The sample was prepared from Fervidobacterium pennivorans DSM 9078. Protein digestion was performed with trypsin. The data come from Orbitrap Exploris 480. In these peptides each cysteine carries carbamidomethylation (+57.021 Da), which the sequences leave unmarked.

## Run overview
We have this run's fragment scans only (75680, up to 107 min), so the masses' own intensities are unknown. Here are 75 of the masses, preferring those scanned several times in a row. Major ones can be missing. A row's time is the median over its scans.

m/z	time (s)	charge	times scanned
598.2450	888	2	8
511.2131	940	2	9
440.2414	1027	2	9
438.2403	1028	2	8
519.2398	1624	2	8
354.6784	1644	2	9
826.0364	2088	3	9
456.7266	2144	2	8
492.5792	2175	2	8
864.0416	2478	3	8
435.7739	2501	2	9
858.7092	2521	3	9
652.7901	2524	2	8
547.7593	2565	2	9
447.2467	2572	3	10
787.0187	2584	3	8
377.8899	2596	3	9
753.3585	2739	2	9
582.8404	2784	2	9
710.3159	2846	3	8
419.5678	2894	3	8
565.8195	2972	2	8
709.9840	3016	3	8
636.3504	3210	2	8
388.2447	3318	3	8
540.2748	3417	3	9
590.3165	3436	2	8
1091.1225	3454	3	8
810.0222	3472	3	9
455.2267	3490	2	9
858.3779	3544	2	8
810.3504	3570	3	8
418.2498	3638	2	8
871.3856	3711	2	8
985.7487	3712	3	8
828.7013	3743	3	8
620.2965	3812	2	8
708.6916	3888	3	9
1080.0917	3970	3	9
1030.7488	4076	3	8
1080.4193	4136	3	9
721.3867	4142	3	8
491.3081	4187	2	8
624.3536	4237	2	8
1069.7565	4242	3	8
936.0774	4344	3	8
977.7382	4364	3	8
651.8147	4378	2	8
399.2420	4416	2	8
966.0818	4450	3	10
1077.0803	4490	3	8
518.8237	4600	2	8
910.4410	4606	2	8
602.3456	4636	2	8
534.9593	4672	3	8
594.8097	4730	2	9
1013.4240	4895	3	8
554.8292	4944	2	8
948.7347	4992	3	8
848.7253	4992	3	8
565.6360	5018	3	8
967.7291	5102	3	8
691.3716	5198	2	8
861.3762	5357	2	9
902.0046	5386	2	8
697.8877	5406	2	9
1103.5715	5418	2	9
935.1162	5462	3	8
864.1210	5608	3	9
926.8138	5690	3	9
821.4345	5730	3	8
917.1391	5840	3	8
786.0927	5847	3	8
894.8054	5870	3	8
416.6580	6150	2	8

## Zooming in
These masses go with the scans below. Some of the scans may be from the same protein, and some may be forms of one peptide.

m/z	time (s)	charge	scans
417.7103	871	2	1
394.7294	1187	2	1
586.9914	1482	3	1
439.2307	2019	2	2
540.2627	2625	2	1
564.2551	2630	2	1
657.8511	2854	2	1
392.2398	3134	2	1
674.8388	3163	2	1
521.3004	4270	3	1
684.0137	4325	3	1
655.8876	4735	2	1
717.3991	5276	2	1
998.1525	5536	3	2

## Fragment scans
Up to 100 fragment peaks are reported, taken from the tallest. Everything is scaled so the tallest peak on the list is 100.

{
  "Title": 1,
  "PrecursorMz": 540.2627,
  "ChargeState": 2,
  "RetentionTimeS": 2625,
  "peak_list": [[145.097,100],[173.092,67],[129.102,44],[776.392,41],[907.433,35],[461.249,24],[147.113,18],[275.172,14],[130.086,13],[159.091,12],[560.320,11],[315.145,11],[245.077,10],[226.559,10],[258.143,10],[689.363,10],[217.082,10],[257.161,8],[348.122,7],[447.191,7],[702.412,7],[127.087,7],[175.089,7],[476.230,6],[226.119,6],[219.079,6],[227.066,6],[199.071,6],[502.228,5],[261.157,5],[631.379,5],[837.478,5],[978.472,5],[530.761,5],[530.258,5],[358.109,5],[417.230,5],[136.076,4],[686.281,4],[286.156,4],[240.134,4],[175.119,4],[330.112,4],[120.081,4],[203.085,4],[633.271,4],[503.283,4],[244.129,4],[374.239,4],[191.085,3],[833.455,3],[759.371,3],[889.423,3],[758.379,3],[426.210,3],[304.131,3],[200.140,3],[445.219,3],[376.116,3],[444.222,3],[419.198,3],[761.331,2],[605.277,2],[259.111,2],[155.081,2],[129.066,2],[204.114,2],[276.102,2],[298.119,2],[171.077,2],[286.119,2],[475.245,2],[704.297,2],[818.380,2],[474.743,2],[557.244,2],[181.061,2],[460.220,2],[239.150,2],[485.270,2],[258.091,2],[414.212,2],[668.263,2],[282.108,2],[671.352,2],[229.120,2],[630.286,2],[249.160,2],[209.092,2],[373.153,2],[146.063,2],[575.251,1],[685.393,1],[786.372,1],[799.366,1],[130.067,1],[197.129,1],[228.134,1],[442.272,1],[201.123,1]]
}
Interpreted peaks: y1 +K 147.113 | y2 +Q 275.172 | y3 +W 461.249 | y4 +V 560.320 | y5 +E 689.363 | y6 +S 776.392 | y7 +M 907.433 | y8 +A 978.472 | b2 +TA 173.092 | b3 +M 304.131 | y1-H2O 129.102 | y1-NH3 130.086 | y2-H2O 257.161 | y2-NH3 258.143 | y3-NH3 444.222 | y5-H2O 671.352 | y6-H2O 758.379 | y6-NH3 759.371 | y7-H2O 889.423 | y7-H2O 2+ 445.219 | b2-H2O 155.081 | b3-H2O 286.119 | b4-H2O 373.153 | a2 145.097 | int(AM-CO) 175.089 | int(MS-CO) 191.085 | int(SE-H2O) 199.071 | int(EV-CO) 201.123 | int(AM) 203.085 | int(SE) 217.082 | int(MS) 219.079 | int(EV) 229.120 | int(VW) 286.156 | int(WQ) 315.145 | int(MSE-H2O) 330.112 | int(MSE) 348.122 | int(VWQ) 414.212 | int(MSEV) 447.191 | int(SEVW) 502.228 | imm. W 159.091
ID: TAMSEVWQK
Match confidence: 0.99

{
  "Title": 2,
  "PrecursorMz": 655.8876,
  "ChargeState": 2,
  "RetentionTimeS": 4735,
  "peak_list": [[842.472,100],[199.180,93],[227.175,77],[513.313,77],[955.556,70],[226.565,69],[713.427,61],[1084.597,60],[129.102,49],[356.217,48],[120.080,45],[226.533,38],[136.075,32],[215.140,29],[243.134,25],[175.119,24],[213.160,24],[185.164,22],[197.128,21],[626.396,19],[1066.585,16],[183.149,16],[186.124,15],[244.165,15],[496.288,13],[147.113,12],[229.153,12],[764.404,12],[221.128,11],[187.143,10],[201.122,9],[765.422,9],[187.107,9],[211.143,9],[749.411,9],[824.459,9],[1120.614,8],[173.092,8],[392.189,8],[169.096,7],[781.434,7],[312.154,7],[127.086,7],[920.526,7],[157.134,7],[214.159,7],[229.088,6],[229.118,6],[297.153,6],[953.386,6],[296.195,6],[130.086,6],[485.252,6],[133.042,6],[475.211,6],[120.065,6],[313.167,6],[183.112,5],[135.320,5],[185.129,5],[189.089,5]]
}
Interpreted peaks: y1 +R 175.119 | y4 +PLQ 513.313 | y5 +L 626.396 | y6 +S 713.427 | y7 +E 842.472 | y8 +I 955.556 | y9 +E 1084.597 | b2 +LL 227.175 | b3 +E 356.217 | y4-NH3 496.288 | y7-H2O 824.459 | y9-H2O 1066.585 | a2 199.180 | int(SL-H2O) 183.112 | int(LP-CO) 183.149 | int(SL) 201.122 | int(LP) 211.143 | int(LE-CO) 215.140 | int(LE) 243.134
ID: LLEIESLPLQR
Match confidence: 0.99

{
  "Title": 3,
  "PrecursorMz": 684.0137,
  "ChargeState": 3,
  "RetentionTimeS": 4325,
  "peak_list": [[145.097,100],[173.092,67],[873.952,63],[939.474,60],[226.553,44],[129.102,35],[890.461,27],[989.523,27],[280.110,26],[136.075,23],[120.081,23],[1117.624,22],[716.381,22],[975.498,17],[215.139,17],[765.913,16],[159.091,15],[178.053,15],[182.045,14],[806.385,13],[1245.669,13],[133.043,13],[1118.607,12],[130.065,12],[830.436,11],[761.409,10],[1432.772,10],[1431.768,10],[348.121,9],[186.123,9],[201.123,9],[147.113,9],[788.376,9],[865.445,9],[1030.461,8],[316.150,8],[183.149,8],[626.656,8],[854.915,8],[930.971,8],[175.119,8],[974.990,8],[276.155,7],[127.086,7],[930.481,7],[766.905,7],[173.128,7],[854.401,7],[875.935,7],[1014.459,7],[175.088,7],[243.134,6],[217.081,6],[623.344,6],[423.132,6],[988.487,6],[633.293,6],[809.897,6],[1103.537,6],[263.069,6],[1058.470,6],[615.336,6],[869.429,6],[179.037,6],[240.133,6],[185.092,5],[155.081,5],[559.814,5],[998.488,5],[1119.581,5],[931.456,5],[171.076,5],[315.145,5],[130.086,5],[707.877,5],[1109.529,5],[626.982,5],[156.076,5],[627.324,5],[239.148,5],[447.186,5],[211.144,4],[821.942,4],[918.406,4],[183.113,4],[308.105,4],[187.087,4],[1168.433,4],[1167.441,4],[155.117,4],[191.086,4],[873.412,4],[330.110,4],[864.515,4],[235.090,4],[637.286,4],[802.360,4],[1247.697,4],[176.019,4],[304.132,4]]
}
Compared with scan 1, this peptide measures about 970.51 Da heavier. Shared peaks include that scan's b2, b3 and y1. Shifted by that mass: that scan's y2 to 1245.669 (y10 here), y3 to 1431.768 (y11 here).
Interpreted peaks: y1 +K 147.113 | y2 +E 276.155 | y6 761.409 | y7 +E 890.461 | y8 +V 989.523 | y9 +K 1117.624 | y10 +Q 1245.669 | y10 2+ 623.344 | y11 +W 1431.768 | y11 2+ 716.381 | y12 2+ +V 765.913 | y13 2+ +E 830.436 | y14 2+ +S 873.952 | y15 2+ +M 939.474 | y16 2+ +A 974.990 | b2 +TA 173.092 | b3 +M 304.132 | y1-H2O 129.102 | y1-NH3 130.086 | y11-NH3 2+ 707.877 | y14-NH3 2+ 865.445 | y15-H2O 2+ 930.481 | y15-NH3 2+ 930.971 | b2-H2O 155.081 | a2 145.097 | int(SI-CO) 173.128 | int(SI-H2O) 183.113 | int(SI) 201.123 | int(SE) 217.081 | int(WQ) 315.145 | int(SEV) 316.150 | int(MSE-H2O) 330.110 | int(MSE) 348.121 | int(MSEV) 447.186 | imm. W 159.091 | y16 2+ iso1 975.498 | y11 iso1 1432.772
ID: TAMSEVWQKVESIREEK
Match confidence: 0.99

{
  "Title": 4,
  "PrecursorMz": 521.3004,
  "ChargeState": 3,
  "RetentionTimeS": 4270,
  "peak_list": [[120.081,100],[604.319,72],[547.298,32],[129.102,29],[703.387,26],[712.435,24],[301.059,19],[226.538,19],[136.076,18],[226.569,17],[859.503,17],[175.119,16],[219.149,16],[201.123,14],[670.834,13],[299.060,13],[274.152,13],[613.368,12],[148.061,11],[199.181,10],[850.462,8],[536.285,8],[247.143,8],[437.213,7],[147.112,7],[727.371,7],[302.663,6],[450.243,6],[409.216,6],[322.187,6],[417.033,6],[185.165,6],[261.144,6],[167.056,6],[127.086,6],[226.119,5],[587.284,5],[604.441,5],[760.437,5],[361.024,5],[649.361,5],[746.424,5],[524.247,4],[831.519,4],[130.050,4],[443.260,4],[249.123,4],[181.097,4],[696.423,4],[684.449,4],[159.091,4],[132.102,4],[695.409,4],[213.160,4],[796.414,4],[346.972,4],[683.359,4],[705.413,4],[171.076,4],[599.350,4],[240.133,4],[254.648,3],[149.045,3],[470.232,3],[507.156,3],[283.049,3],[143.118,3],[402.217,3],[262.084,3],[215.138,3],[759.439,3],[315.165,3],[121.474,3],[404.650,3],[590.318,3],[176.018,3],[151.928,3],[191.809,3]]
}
Interpreted peaks: y1 +R 175.119 | y2 +F 322.187 | y3 +Q 450.243 | y4 +P 547.298 | y4 2+ 274.152 | y5 +G 604.319 | y5 2+ 302.663 | y6 +V 703.387 | y7 +F 850.462 | b4 443.260 | b6 +IG 613.368 | b7 +V 712.435 | b8 +F 859.503 | b7-NH3 695.409 | int(VF-CO) 219.149 | int(PQ) 226.119 | int(VF) 247.143 | int(SNL) 315.165 | imm. F 120.081
ID: KSNLIGVFVGPQFR
Match confidence: 0.99

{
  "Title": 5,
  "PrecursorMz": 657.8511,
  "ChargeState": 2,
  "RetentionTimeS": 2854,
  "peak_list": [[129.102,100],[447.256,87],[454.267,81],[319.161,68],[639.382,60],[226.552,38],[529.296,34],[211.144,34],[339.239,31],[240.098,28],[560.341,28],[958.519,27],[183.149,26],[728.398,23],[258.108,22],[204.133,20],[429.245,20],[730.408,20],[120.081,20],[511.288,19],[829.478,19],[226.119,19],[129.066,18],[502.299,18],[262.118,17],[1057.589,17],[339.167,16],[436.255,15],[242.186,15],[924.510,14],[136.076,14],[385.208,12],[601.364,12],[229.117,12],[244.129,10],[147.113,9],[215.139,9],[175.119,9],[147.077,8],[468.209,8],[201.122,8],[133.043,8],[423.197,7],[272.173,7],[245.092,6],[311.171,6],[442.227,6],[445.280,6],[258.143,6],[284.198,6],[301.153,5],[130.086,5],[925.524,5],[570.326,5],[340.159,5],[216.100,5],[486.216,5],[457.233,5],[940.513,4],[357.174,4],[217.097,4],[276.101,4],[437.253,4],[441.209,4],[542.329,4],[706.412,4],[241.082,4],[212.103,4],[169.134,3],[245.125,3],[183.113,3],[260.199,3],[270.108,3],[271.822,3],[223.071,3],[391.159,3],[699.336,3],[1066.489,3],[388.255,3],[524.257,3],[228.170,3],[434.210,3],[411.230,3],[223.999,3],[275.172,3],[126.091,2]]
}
Interpreted peaks: y1 +K 147.113 | y2 +L 260.199 | y4 +GA 388.255 | y5 +G 445.280 | y6 +G 502.299 | y7 +V 601.364 | y8 +E 730.408 | y9 +V 829.478 | y10 +E 958.519 | y11 +V 1057.589 | y11 2+ 529.296 | b2 +EQ 258.108 | b3 +V 357.174 | b4 +E 486.216 | y1-H2O 129.102 | y1-NH3 130.086 | y2-H2O 242.186 | y10-H2O 940.513 | b2-H2O 240.098 | b2-NH3 241.082 | b3-H2O 339.167 | b4-H2O 468.209 | int(VEVG) 385.208
ID: EQVEVEVGGGALK
Match confidence: 0.99

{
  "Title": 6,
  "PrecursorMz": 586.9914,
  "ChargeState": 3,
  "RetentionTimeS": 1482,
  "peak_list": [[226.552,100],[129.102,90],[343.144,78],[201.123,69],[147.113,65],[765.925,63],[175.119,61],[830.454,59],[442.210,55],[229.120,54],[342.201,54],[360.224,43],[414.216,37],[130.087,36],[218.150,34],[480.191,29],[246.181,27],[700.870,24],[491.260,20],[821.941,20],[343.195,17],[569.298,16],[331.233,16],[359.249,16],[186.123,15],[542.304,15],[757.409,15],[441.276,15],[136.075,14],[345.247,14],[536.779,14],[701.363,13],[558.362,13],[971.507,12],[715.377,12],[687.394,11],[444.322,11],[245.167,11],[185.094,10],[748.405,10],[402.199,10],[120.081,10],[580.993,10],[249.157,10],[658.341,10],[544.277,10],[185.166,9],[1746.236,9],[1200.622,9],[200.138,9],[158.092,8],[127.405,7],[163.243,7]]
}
Interpreted peaks: y1 +K 147.113 | y2 +A 218.150 | y3 +I 331.233 | y4 +I 444.322 | y6 +NE 687.394 | y13 2+ 765.925 | y14 2+ +E 830.454 | b2 +VE 229.120 | b8 971.507 | b9 2+ +T 536.779 | b11 2+ +NE 658.341 | y1-H2O 129.102 | y1-NH3 130.087 | y2-H2O 200.138 | y13-NH3 2+ 757.409 | y14-NH3 2+ 821.941 | a2 201.123 | p-H2O 3+ 580.993
ID: VESIREEKTNEIIAK
Match confidence: 0.75
Runners-up: VESLREEKTNEIIAK (0.25)
Leucine and isoleucine cannot be told apart here.

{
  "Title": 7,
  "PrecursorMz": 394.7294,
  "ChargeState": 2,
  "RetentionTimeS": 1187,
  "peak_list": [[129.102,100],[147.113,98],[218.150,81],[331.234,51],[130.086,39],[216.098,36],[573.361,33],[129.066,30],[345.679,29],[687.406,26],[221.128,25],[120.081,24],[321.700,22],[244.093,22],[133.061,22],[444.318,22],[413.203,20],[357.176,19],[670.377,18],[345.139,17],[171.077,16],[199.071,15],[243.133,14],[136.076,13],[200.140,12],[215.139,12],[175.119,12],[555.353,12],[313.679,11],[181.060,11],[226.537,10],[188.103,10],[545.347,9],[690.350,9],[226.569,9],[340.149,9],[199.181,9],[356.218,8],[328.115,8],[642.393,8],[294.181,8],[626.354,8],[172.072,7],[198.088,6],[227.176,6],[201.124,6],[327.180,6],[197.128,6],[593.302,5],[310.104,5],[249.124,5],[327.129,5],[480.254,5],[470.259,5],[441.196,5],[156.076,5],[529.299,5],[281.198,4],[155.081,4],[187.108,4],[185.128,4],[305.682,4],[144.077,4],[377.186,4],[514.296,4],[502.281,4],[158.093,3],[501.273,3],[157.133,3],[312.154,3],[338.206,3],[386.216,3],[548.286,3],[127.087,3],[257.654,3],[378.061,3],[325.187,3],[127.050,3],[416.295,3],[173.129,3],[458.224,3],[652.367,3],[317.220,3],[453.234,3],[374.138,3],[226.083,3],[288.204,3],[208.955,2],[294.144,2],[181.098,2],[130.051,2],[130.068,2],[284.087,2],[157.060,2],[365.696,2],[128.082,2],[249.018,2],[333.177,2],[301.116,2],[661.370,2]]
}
Interpreted peaks: y1 +K 147.113 | y2 +A 218.150 | y3 +I 331.234 | y4 +I 444.318 | y5 +E 573.361 | y6 +N 687.406 | b2 +TN 216.098 | b3 +E 345.139 | b4 +I 458.224 | y1-H2O 129.102 | y1-NH3 130.086 | y2-H2O 200.140 | y2-NH3 201.124 | y5-H2O 555.353 | y6-NH3 670.377 | b2-H2O 198.088 | b2-NH3 199.071 | b3-H2O 327.129 | b3-NH3 328.115 | b4-NH3 441.196 | a2 188.103 | p-NH3 2+ 386.216 | int(IA-CO) 157.133 | int(IA) 185.128 | int(II-CO) 199.181 | int(EI-CO) 215.139 | int(NE-H2O) 226.083 | int(II) 227.176 | int(EI) 243.133 | int(NE) 244.093 | int(EII-H2O) 338.206 | int(EII) 356.218 | int(NEI) 357.176 | int(NEII) 470.259
ID: TNEIIAK
Match confidence: 0.99

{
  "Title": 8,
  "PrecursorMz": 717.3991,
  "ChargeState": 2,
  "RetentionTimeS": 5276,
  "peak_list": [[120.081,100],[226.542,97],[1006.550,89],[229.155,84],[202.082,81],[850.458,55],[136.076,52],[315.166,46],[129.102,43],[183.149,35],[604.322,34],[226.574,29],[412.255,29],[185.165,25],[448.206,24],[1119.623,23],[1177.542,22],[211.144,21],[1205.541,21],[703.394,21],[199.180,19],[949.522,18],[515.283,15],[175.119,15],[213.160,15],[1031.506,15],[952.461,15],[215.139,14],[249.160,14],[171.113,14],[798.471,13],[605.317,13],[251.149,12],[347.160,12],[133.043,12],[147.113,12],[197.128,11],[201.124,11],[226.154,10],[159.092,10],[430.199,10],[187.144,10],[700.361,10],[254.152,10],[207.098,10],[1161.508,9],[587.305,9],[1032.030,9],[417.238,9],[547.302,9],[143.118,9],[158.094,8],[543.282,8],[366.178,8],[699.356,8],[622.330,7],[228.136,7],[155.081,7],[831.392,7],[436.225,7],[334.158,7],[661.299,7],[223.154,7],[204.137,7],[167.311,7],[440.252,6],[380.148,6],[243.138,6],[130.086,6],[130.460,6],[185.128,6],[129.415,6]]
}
Compared with scan 4, this peptide measures about 128.10 Da lighter. The peaks in common include scan 4's y1, y4, y5, y6 and y7. Moved by the same mass: that scan's b4 to 315.166 (b3 here).
Interpreted peaks: y1 +R 175.119 | y4 +PQF 547.302 | y5 +G 604.322 | y6 +V 703.394 | y7 +F 850.458 | y8 +V 949.522 | y9 +G 1006.550 | y10 +I 1119.623 | b2 +SN 202.082 | b3 +L 315.166 | y1-NH3 158.094 | int(VGP) 254.152 | imm. F 120.081
ID: SNLIGVFVGPQFR
Match confidence: 0.99

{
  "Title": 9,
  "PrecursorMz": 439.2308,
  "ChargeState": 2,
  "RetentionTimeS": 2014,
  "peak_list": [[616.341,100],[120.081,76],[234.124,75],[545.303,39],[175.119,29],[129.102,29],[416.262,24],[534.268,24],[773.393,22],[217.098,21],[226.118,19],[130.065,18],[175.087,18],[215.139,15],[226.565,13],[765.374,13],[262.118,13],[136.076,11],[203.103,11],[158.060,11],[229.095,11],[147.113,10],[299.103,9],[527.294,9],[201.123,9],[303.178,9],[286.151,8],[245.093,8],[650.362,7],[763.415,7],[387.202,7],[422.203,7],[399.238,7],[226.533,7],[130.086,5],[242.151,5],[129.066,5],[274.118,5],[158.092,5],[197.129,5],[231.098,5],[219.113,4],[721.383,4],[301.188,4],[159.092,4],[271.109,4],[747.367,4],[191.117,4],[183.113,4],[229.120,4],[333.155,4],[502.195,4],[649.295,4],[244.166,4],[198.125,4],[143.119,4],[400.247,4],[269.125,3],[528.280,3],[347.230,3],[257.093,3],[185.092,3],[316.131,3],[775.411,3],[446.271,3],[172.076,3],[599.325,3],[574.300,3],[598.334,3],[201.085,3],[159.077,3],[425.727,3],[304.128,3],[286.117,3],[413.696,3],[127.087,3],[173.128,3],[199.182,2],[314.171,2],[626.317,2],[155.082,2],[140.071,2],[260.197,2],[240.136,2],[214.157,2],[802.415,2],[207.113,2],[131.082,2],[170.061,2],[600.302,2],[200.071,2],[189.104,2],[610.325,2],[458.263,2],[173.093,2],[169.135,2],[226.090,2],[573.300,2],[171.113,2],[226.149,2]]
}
Interpreted peaks: y1 +R 175.119 | y2 +Q 303.178 | y3 +L 416.262 | y4 +E 545.303 | y5 +A 616.341 | y6 +F 763.415 | b2 +NF 262.118 | b3 +A 333.155 | y1-NH3 158.092 | y2-NH3 286.151 | y3-NH3 399.238 | y4-H2O 527.294 | y4-NH3 528.280 | y5-H2O 598.334 | b2-NH3 245.093 | b3-NH3 316.131 | a2 234.124 | int(AE-CO) 173.093 | int(FA-CO) 191.117 | int(AE) 201.085 | int(FA) 219.113 | int(LQ) 242.151 | int(AEL) 314.171 | imm. F 120.081
ID: NFAELQR
Match confidence: 0.99

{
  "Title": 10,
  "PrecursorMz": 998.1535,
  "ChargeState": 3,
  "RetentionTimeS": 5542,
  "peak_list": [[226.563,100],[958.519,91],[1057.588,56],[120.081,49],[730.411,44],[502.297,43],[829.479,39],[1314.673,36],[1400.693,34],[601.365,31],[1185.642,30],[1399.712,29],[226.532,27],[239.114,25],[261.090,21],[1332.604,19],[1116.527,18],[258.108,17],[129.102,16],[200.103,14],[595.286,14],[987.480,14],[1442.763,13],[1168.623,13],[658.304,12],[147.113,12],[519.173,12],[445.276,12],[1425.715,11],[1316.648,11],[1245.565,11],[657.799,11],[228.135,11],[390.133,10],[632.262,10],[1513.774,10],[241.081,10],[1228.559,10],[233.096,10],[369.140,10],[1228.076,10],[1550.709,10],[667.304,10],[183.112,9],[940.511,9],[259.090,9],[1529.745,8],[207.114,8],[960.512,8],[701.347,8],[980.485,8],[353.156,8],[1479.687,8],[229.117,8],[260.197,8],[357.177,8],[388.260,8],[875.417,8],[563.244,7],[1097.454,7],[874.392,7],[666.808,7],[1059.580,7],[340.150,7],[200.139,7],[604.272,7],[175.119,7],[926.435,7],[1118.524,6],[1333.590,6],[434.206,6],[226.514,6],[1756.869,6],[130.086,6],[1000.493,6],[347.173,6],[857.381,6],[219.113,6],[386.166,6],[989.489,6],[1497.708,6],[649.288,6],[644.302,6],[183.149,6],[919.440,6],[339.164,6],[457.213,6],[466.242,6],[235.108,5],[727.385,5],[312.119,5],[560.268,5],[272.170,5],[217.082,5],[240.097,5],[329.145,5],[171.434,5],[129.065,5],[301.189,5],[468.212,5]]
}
Compared with scan 5, the neutral mass is about 1677.75 Da heavier. The peaks in common include scan 5's y4, y5, y6, y7, y8, y9, y10 and y11.
Interpreted peaks: y1 +K 147.113 | y2 +L 260.197 | y4 +GA 388.260 | y5 +G 445.276 | y6 +G 502.297 | y7 +V 601.365 | y7 2+ 301.189 | y8 +E 730.411 | y9 +V 829.479 | y10 +E 958.519 | y11 +V 1057.588 | y12 +Q 1185.642 | y13 +E 1314.673 | y14 +Q 1442.763 | y15 +A 1513.774 | b2 +ME 261.090 | b3 +E 390.133 | b4 +E 519.173 | b5 +L 632.262 | b7 +KN 874.392 | b8 +L 987.480 | b9 +E 1116.527 | b10 +E 1245.565 | b11 +S 1332.604 | b11 2+ 666.808 | b12 +F 1479.687 | b13 +A 1550.709 | y1-H2O 129.102 | y1-NH3 130.086 | y10-H2O 940.511 | y12-NH3 1168.623 | y14-NH3 1425.715 | b7-NH3 857.381 | b10-NH3 1228.559 | b11-H2O 2+ 657.799 | a2 233.096 | int(GA) 129.065 | int(AQ) 200.103 | int(NL-CO) 200.139 | int(SF-CO) 207.114 | int(ES) 217.082 | int(FA) 219.113 | int(NL) 228.135 | int(VE) 229.117 | int(SF) 235.108 | int(QE-H2O) 240.097 | int(EE-H2O) 241.081 | int(QE) 258.108 | int(EE) 259.090 | int(AQE) 329.145 | int(NLE-H2O) 339.164 | int(FAQ) 347.173 | int(NLE) 357.177 | int(QEQ) 386.166 | int(SFAQ) 434.206 | imm. F 120.081 | b11-H2O 2+ iso1 658.304
ID: MEEELKNLEESFAQEQVEVEVGGGALK
Match confidence: 0.99

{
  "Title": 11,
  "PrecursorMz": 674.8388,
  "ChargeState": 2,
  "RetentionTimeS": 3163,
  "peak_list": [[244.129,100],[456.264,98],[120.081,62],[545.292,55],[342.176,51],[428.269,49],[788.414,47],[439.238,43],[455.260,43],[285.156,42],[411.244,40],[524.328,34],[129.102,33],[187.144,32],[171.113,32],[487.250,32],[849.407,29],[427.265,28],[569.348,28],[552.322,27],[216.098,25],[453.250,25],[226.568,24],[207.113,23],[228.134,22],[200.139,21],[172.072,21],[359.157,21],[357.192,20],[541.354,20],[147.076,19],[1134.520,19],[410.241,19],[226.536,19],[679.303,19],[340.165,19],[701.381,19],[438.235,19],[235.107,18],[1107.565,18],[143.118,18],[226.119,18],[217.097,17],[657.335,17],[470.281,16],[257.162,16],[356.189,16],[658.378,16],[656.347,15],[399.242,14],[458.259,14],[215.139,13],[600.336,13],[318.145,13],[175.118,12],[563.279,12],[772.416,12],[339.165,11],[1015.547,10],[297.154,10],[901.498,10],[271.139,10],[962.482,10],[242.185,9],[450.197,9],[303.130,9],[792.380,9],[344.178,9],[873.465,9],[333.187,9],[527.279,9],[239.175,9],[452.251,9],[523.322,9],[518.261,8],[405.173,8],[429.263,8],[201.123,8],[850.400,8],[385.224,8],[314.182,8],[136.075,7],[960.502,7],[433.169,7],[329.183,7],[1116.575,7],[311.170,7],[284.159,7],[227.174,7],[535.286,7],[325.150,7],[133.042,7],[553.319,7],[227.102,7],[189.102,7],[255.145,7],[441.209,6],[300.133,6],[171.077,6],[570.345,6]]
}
Interpreted peaks: y1 +R 175.118 | y3 +TG 333.187 | y7 679.303 | y8 +I 792.380 | y9 +G 849.407 | y10 +L 962.482 | y12 +GD 1134.520 | b2 +TL 215.139 | a2 187.144
ID: TLGDLGISSGDTGR
Match confidence: 0.90

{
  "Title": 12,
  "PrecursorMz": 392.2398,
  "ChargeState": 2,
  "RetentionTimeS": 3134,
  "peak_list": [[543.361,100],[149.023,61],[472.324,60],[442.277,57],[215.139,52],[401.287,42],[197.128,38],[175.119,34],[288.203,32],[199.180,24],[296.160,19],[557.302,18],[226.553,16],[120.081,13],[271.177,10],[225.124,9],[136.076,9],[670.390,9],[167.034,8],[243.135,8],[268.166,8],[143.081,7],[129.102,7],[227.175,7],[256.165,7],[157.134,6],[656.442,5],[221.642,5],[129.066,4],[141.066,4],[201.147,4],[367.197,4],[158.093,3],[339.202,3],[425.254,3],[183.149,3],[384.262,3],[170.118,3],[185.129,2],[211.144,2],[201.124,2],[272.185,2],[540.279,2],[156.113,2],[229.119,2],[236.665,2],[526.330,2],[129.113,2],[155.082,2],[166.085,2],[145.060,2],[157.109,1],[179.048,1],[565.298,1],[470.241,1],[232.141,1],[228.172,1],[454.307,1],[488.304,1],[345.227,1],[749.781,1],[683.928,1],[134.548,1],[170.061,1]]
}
Interpreted peaks: y1 +R 175.119 | y2 +G 232.141 | y3 +L 345.227 | y4 +P 442.277 | y4 2+ 221.642 | y5 +D 557.302 | y6 +L 670.390 | b2 +IL 227.175 | y1-H2O 157.109 | y1-NH3 158.093 | y4-NH3 425.254 | y5-NH3 540.279 | a2 199.180 | int(PLG) 268.166 | imm. R 129.113
ID: ILDPLGR
Match confidence: 0.95

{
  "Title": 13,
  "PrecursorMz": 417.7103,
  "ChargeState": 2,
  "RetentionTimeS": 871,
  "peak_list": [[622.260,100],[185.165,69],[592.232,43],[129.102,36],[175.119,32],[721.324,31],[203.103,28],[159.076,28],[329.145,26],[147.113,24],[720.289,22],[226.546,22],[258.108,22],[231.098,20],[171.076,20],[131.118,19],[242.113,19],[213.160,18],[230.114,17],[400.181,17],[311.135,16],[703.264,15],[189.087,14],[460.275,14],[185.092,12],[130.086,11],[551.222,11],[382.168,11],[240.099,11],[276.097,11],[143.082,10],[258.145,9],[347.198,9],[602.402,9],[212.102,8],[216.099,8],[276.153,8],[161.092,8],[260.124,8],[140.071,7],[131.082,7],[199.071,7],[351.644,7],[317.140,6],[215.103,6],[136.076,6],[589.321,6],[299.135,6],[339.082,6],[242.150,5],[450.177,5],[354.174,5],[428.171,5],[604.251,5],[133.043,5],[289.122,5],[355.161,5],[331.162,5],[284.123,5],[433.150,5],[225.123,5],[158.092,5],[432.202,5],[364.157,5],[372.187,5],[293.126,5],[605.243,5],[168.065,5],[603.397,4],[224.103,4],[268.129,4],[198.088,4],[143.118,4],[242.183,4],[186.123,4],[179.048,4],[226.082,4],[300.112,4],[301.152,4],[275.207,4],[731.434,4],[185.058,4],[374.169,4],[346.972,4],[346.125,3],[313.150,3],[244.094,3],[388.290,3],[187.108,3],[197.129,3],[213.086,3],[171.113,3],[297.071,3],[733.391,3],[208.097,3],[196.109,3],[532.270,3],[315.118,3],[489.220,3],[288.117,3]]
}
Interpreted peaks: y1 +R 175.119 | y3 +CD 450.177 | y4 +T 551.222 | y5 +A 622.260 | y6 +V 721.324 | b2 +IV 213.160 | y1-NH3 158.092 | y3-NH3 433.150 | y5-H2O 604.251 | y5-NH3 605.243 | a2 185.165 | imm. C(cam) 133.043
ID: IVATCDR
Match confidence: 0.95

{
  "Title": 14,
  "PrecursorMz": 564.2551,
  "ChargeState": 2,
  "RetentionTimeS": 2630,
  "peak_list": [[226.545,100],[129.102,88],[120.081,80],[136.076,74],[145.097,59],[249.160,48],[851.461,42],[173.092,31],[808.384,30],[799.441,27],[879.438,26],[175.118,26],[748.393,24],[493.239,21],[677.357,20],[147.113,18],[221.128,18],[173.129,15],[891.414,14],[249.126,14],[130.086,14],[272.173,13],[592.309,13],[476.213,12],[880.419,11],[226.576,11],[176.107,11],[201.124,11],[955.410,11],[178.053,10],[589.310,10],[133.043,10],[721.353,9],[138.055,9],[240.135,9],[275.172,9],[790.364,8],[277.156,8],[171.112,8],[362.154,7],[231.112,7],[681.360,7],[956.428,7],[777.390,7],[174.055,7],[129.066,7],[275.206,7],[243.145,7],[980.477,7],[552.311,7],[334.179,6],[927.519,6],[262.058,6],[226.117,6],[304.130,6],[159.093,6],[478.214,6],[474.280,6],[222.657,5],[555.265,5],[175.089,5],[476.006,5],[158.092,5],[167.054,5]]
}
Compared with scan 1, the neutral mass is about 47.98 Da heavier. Recurring here: scan 1's b2, y1 and y2. Moved by the same mass: that scan's y7 to 955.410.
Interpreted peaks: y1 +K 147.113 | y2 +Q 275.172 | y3 +W(+31.99) 493.239 | y4 +V 592.309 | y5 +E 721.353 | y6 +S 808.384 | y7 +M(+15.99) 955.410 | y7 2+ 478.214 | b2 +TA 173.092 | y1-H2O 129.102 | y1-NH3 130.086 | y3-NH3 476.213 | y6-H2O 790.364 | a2 145.097 | imm. W 159.093
ID: TAM(+15.99)SEVW(+31.99)QK
Match confidence: 0.90

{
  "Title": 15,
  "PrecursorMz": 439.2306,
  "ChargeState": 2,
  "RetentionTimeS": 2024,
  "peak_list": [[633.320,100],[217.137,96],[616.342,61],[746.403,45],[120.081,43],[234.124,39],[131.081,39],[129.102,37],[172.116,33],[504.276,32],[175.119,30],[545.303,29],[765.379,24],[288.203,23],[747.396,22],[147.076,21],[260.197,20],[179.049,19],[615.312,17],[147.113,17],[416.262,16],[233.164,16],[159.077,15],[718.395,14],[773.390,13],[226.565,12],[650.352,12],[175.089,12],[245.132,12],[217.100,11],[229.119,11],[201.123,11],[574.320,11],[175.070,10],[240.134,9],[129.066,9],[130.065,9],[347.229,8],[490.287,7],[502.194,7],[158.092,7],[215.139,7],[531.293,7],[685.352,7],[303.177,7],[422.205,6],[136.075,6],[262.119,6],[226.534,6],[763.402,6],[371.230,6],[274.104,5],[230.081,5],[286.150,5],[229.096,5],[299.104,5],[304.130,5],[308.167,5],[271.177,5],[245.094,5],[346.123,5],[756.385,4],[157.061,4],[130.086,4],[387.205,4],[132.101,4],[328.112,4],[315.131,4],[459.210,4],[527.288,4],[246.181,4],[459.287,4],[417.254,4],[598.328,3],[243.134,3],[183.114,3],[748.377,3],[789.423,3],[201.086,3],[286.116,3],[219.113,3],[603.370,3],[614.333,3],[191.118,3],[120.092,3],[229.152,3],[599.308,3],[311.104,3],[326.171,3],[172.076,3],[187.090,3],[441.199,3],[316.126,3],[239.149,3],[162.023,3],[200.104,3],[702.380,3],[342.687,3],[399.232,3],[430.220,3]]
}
The same precursor as scan 9 and at about the same time. Shared peaks include that scan's b2, y1, y2, y3, y4, y5 and y6.
Interpreted peaks: y1 +R 175.119 | y2 +Q 303.177 | y3 +L 416.262 | y4 +E 545.303 | y5 +A 616.342 | y6 +F 763.402 | b2 +NF 262.119 | y1-NH3 158.092 | y2-NH3 286.150 | y3-NH3 399.232 | y4-H2O 527.288 | y5-H2O 598.328 | y5-NH3 599.308 | b2-NH3 245.094 | b3-NH3 316.126 | a2 234.124 | p-H2O 2+ 430.220 | imm. F 120.081
ID: NFAELQR
Match confidence: 0.99
Apparently also in the isolation window: SADLTELK, charge 2, m/z 438.74; its peaks: y1 147.113 | b2 159.077 | y2 260.197 | b3 274.104 | y4 490.287 | y5 603.370 | y6 718.395

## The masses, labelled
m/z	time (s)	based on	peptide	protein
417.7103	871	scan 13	IVATCDR	Nucleoid-associated protein Ferpe_1091 (H9UCF3)
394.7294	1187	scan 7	TNEIIAK	Nucleoid-associated protein Ferpe_1091 (H9UCF3)
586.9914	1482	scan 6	VESIREEKTNEIIAK (I or L uncertain)	Nucleoid-associated protein Ferpe_1091 (H9UCF3)
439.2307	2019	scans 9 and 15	NFAELQR	Nucleoid-associated protein Ferpe_1091 (H9UCF3)
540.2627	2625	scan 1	TAMSEVWQK	Nucleoid-associated protein Ferpe_1091 (H9UCF3)
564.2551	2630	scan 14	TAM(+15.99)SEVW(+31.99)QK	Nucleoid-associated protein Ferpe_1091 (H9UCF3)
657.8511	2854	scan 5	EQVEVEVGGGALK	Nucleoid-associated protein Ferpe_1091 (H9UCF3)
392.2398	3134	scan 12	ILDPLGR	ABC-type metal ion transport system, periplasmic component/surface adhesin (H9UCP0)
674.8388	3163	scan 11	TLGDLGISSGDTGR	Flagellar hook-associated protein 2 (H9UA07)
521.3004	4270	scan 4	KSNLIGVFVGPQFR	ABC-type metal ion transport system, periplasmic component/surface adhesin (H9UCP0)
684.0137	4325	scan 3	TAMSEVWQKVESIREEK	Nucleoid-associated protein Ferpe_1091 (H9UCF3)
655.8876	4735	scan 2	LLEIESLPLQR	Flagellar hook-associated protein 2 (H9UA07)
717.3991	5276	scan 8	SNLIGVFVGPQFR	ABC-type metal ion transport system, periplasmic component/surface adhesin (H9UCP0)
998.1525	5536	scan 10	MEEELKNLEESFAQEQVEVEVGGGALK	Nucleoid-associated protein Ferpe_1091 (H9UCF3)

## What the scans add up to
- Scans 1, 3, 5, 6, 7, 9, 10, 13, 14 and 15: 8 peptides of Nucleoid-associated protein Ferpe_1091 (Ferpe_1091, H9UCF3). These scans cover residues 24-30, 35-68 and 92-115 of its 120 residues.
- Scans 2 and 11: 2 peptides of Flagellar hook-associated protein 2 (Ferpe_0199, H9UA07). These scans cover residues 38-48 and 459-472 of its 596 residues.
- Scans 4, 8 and 12: 3 peptides of ABC-type metal ion transport system, periplasmic component/surface adhesin (Ferpe_1190, H9UCP0). These scans cover residues 223-236 and 253-259 of its 282 residues.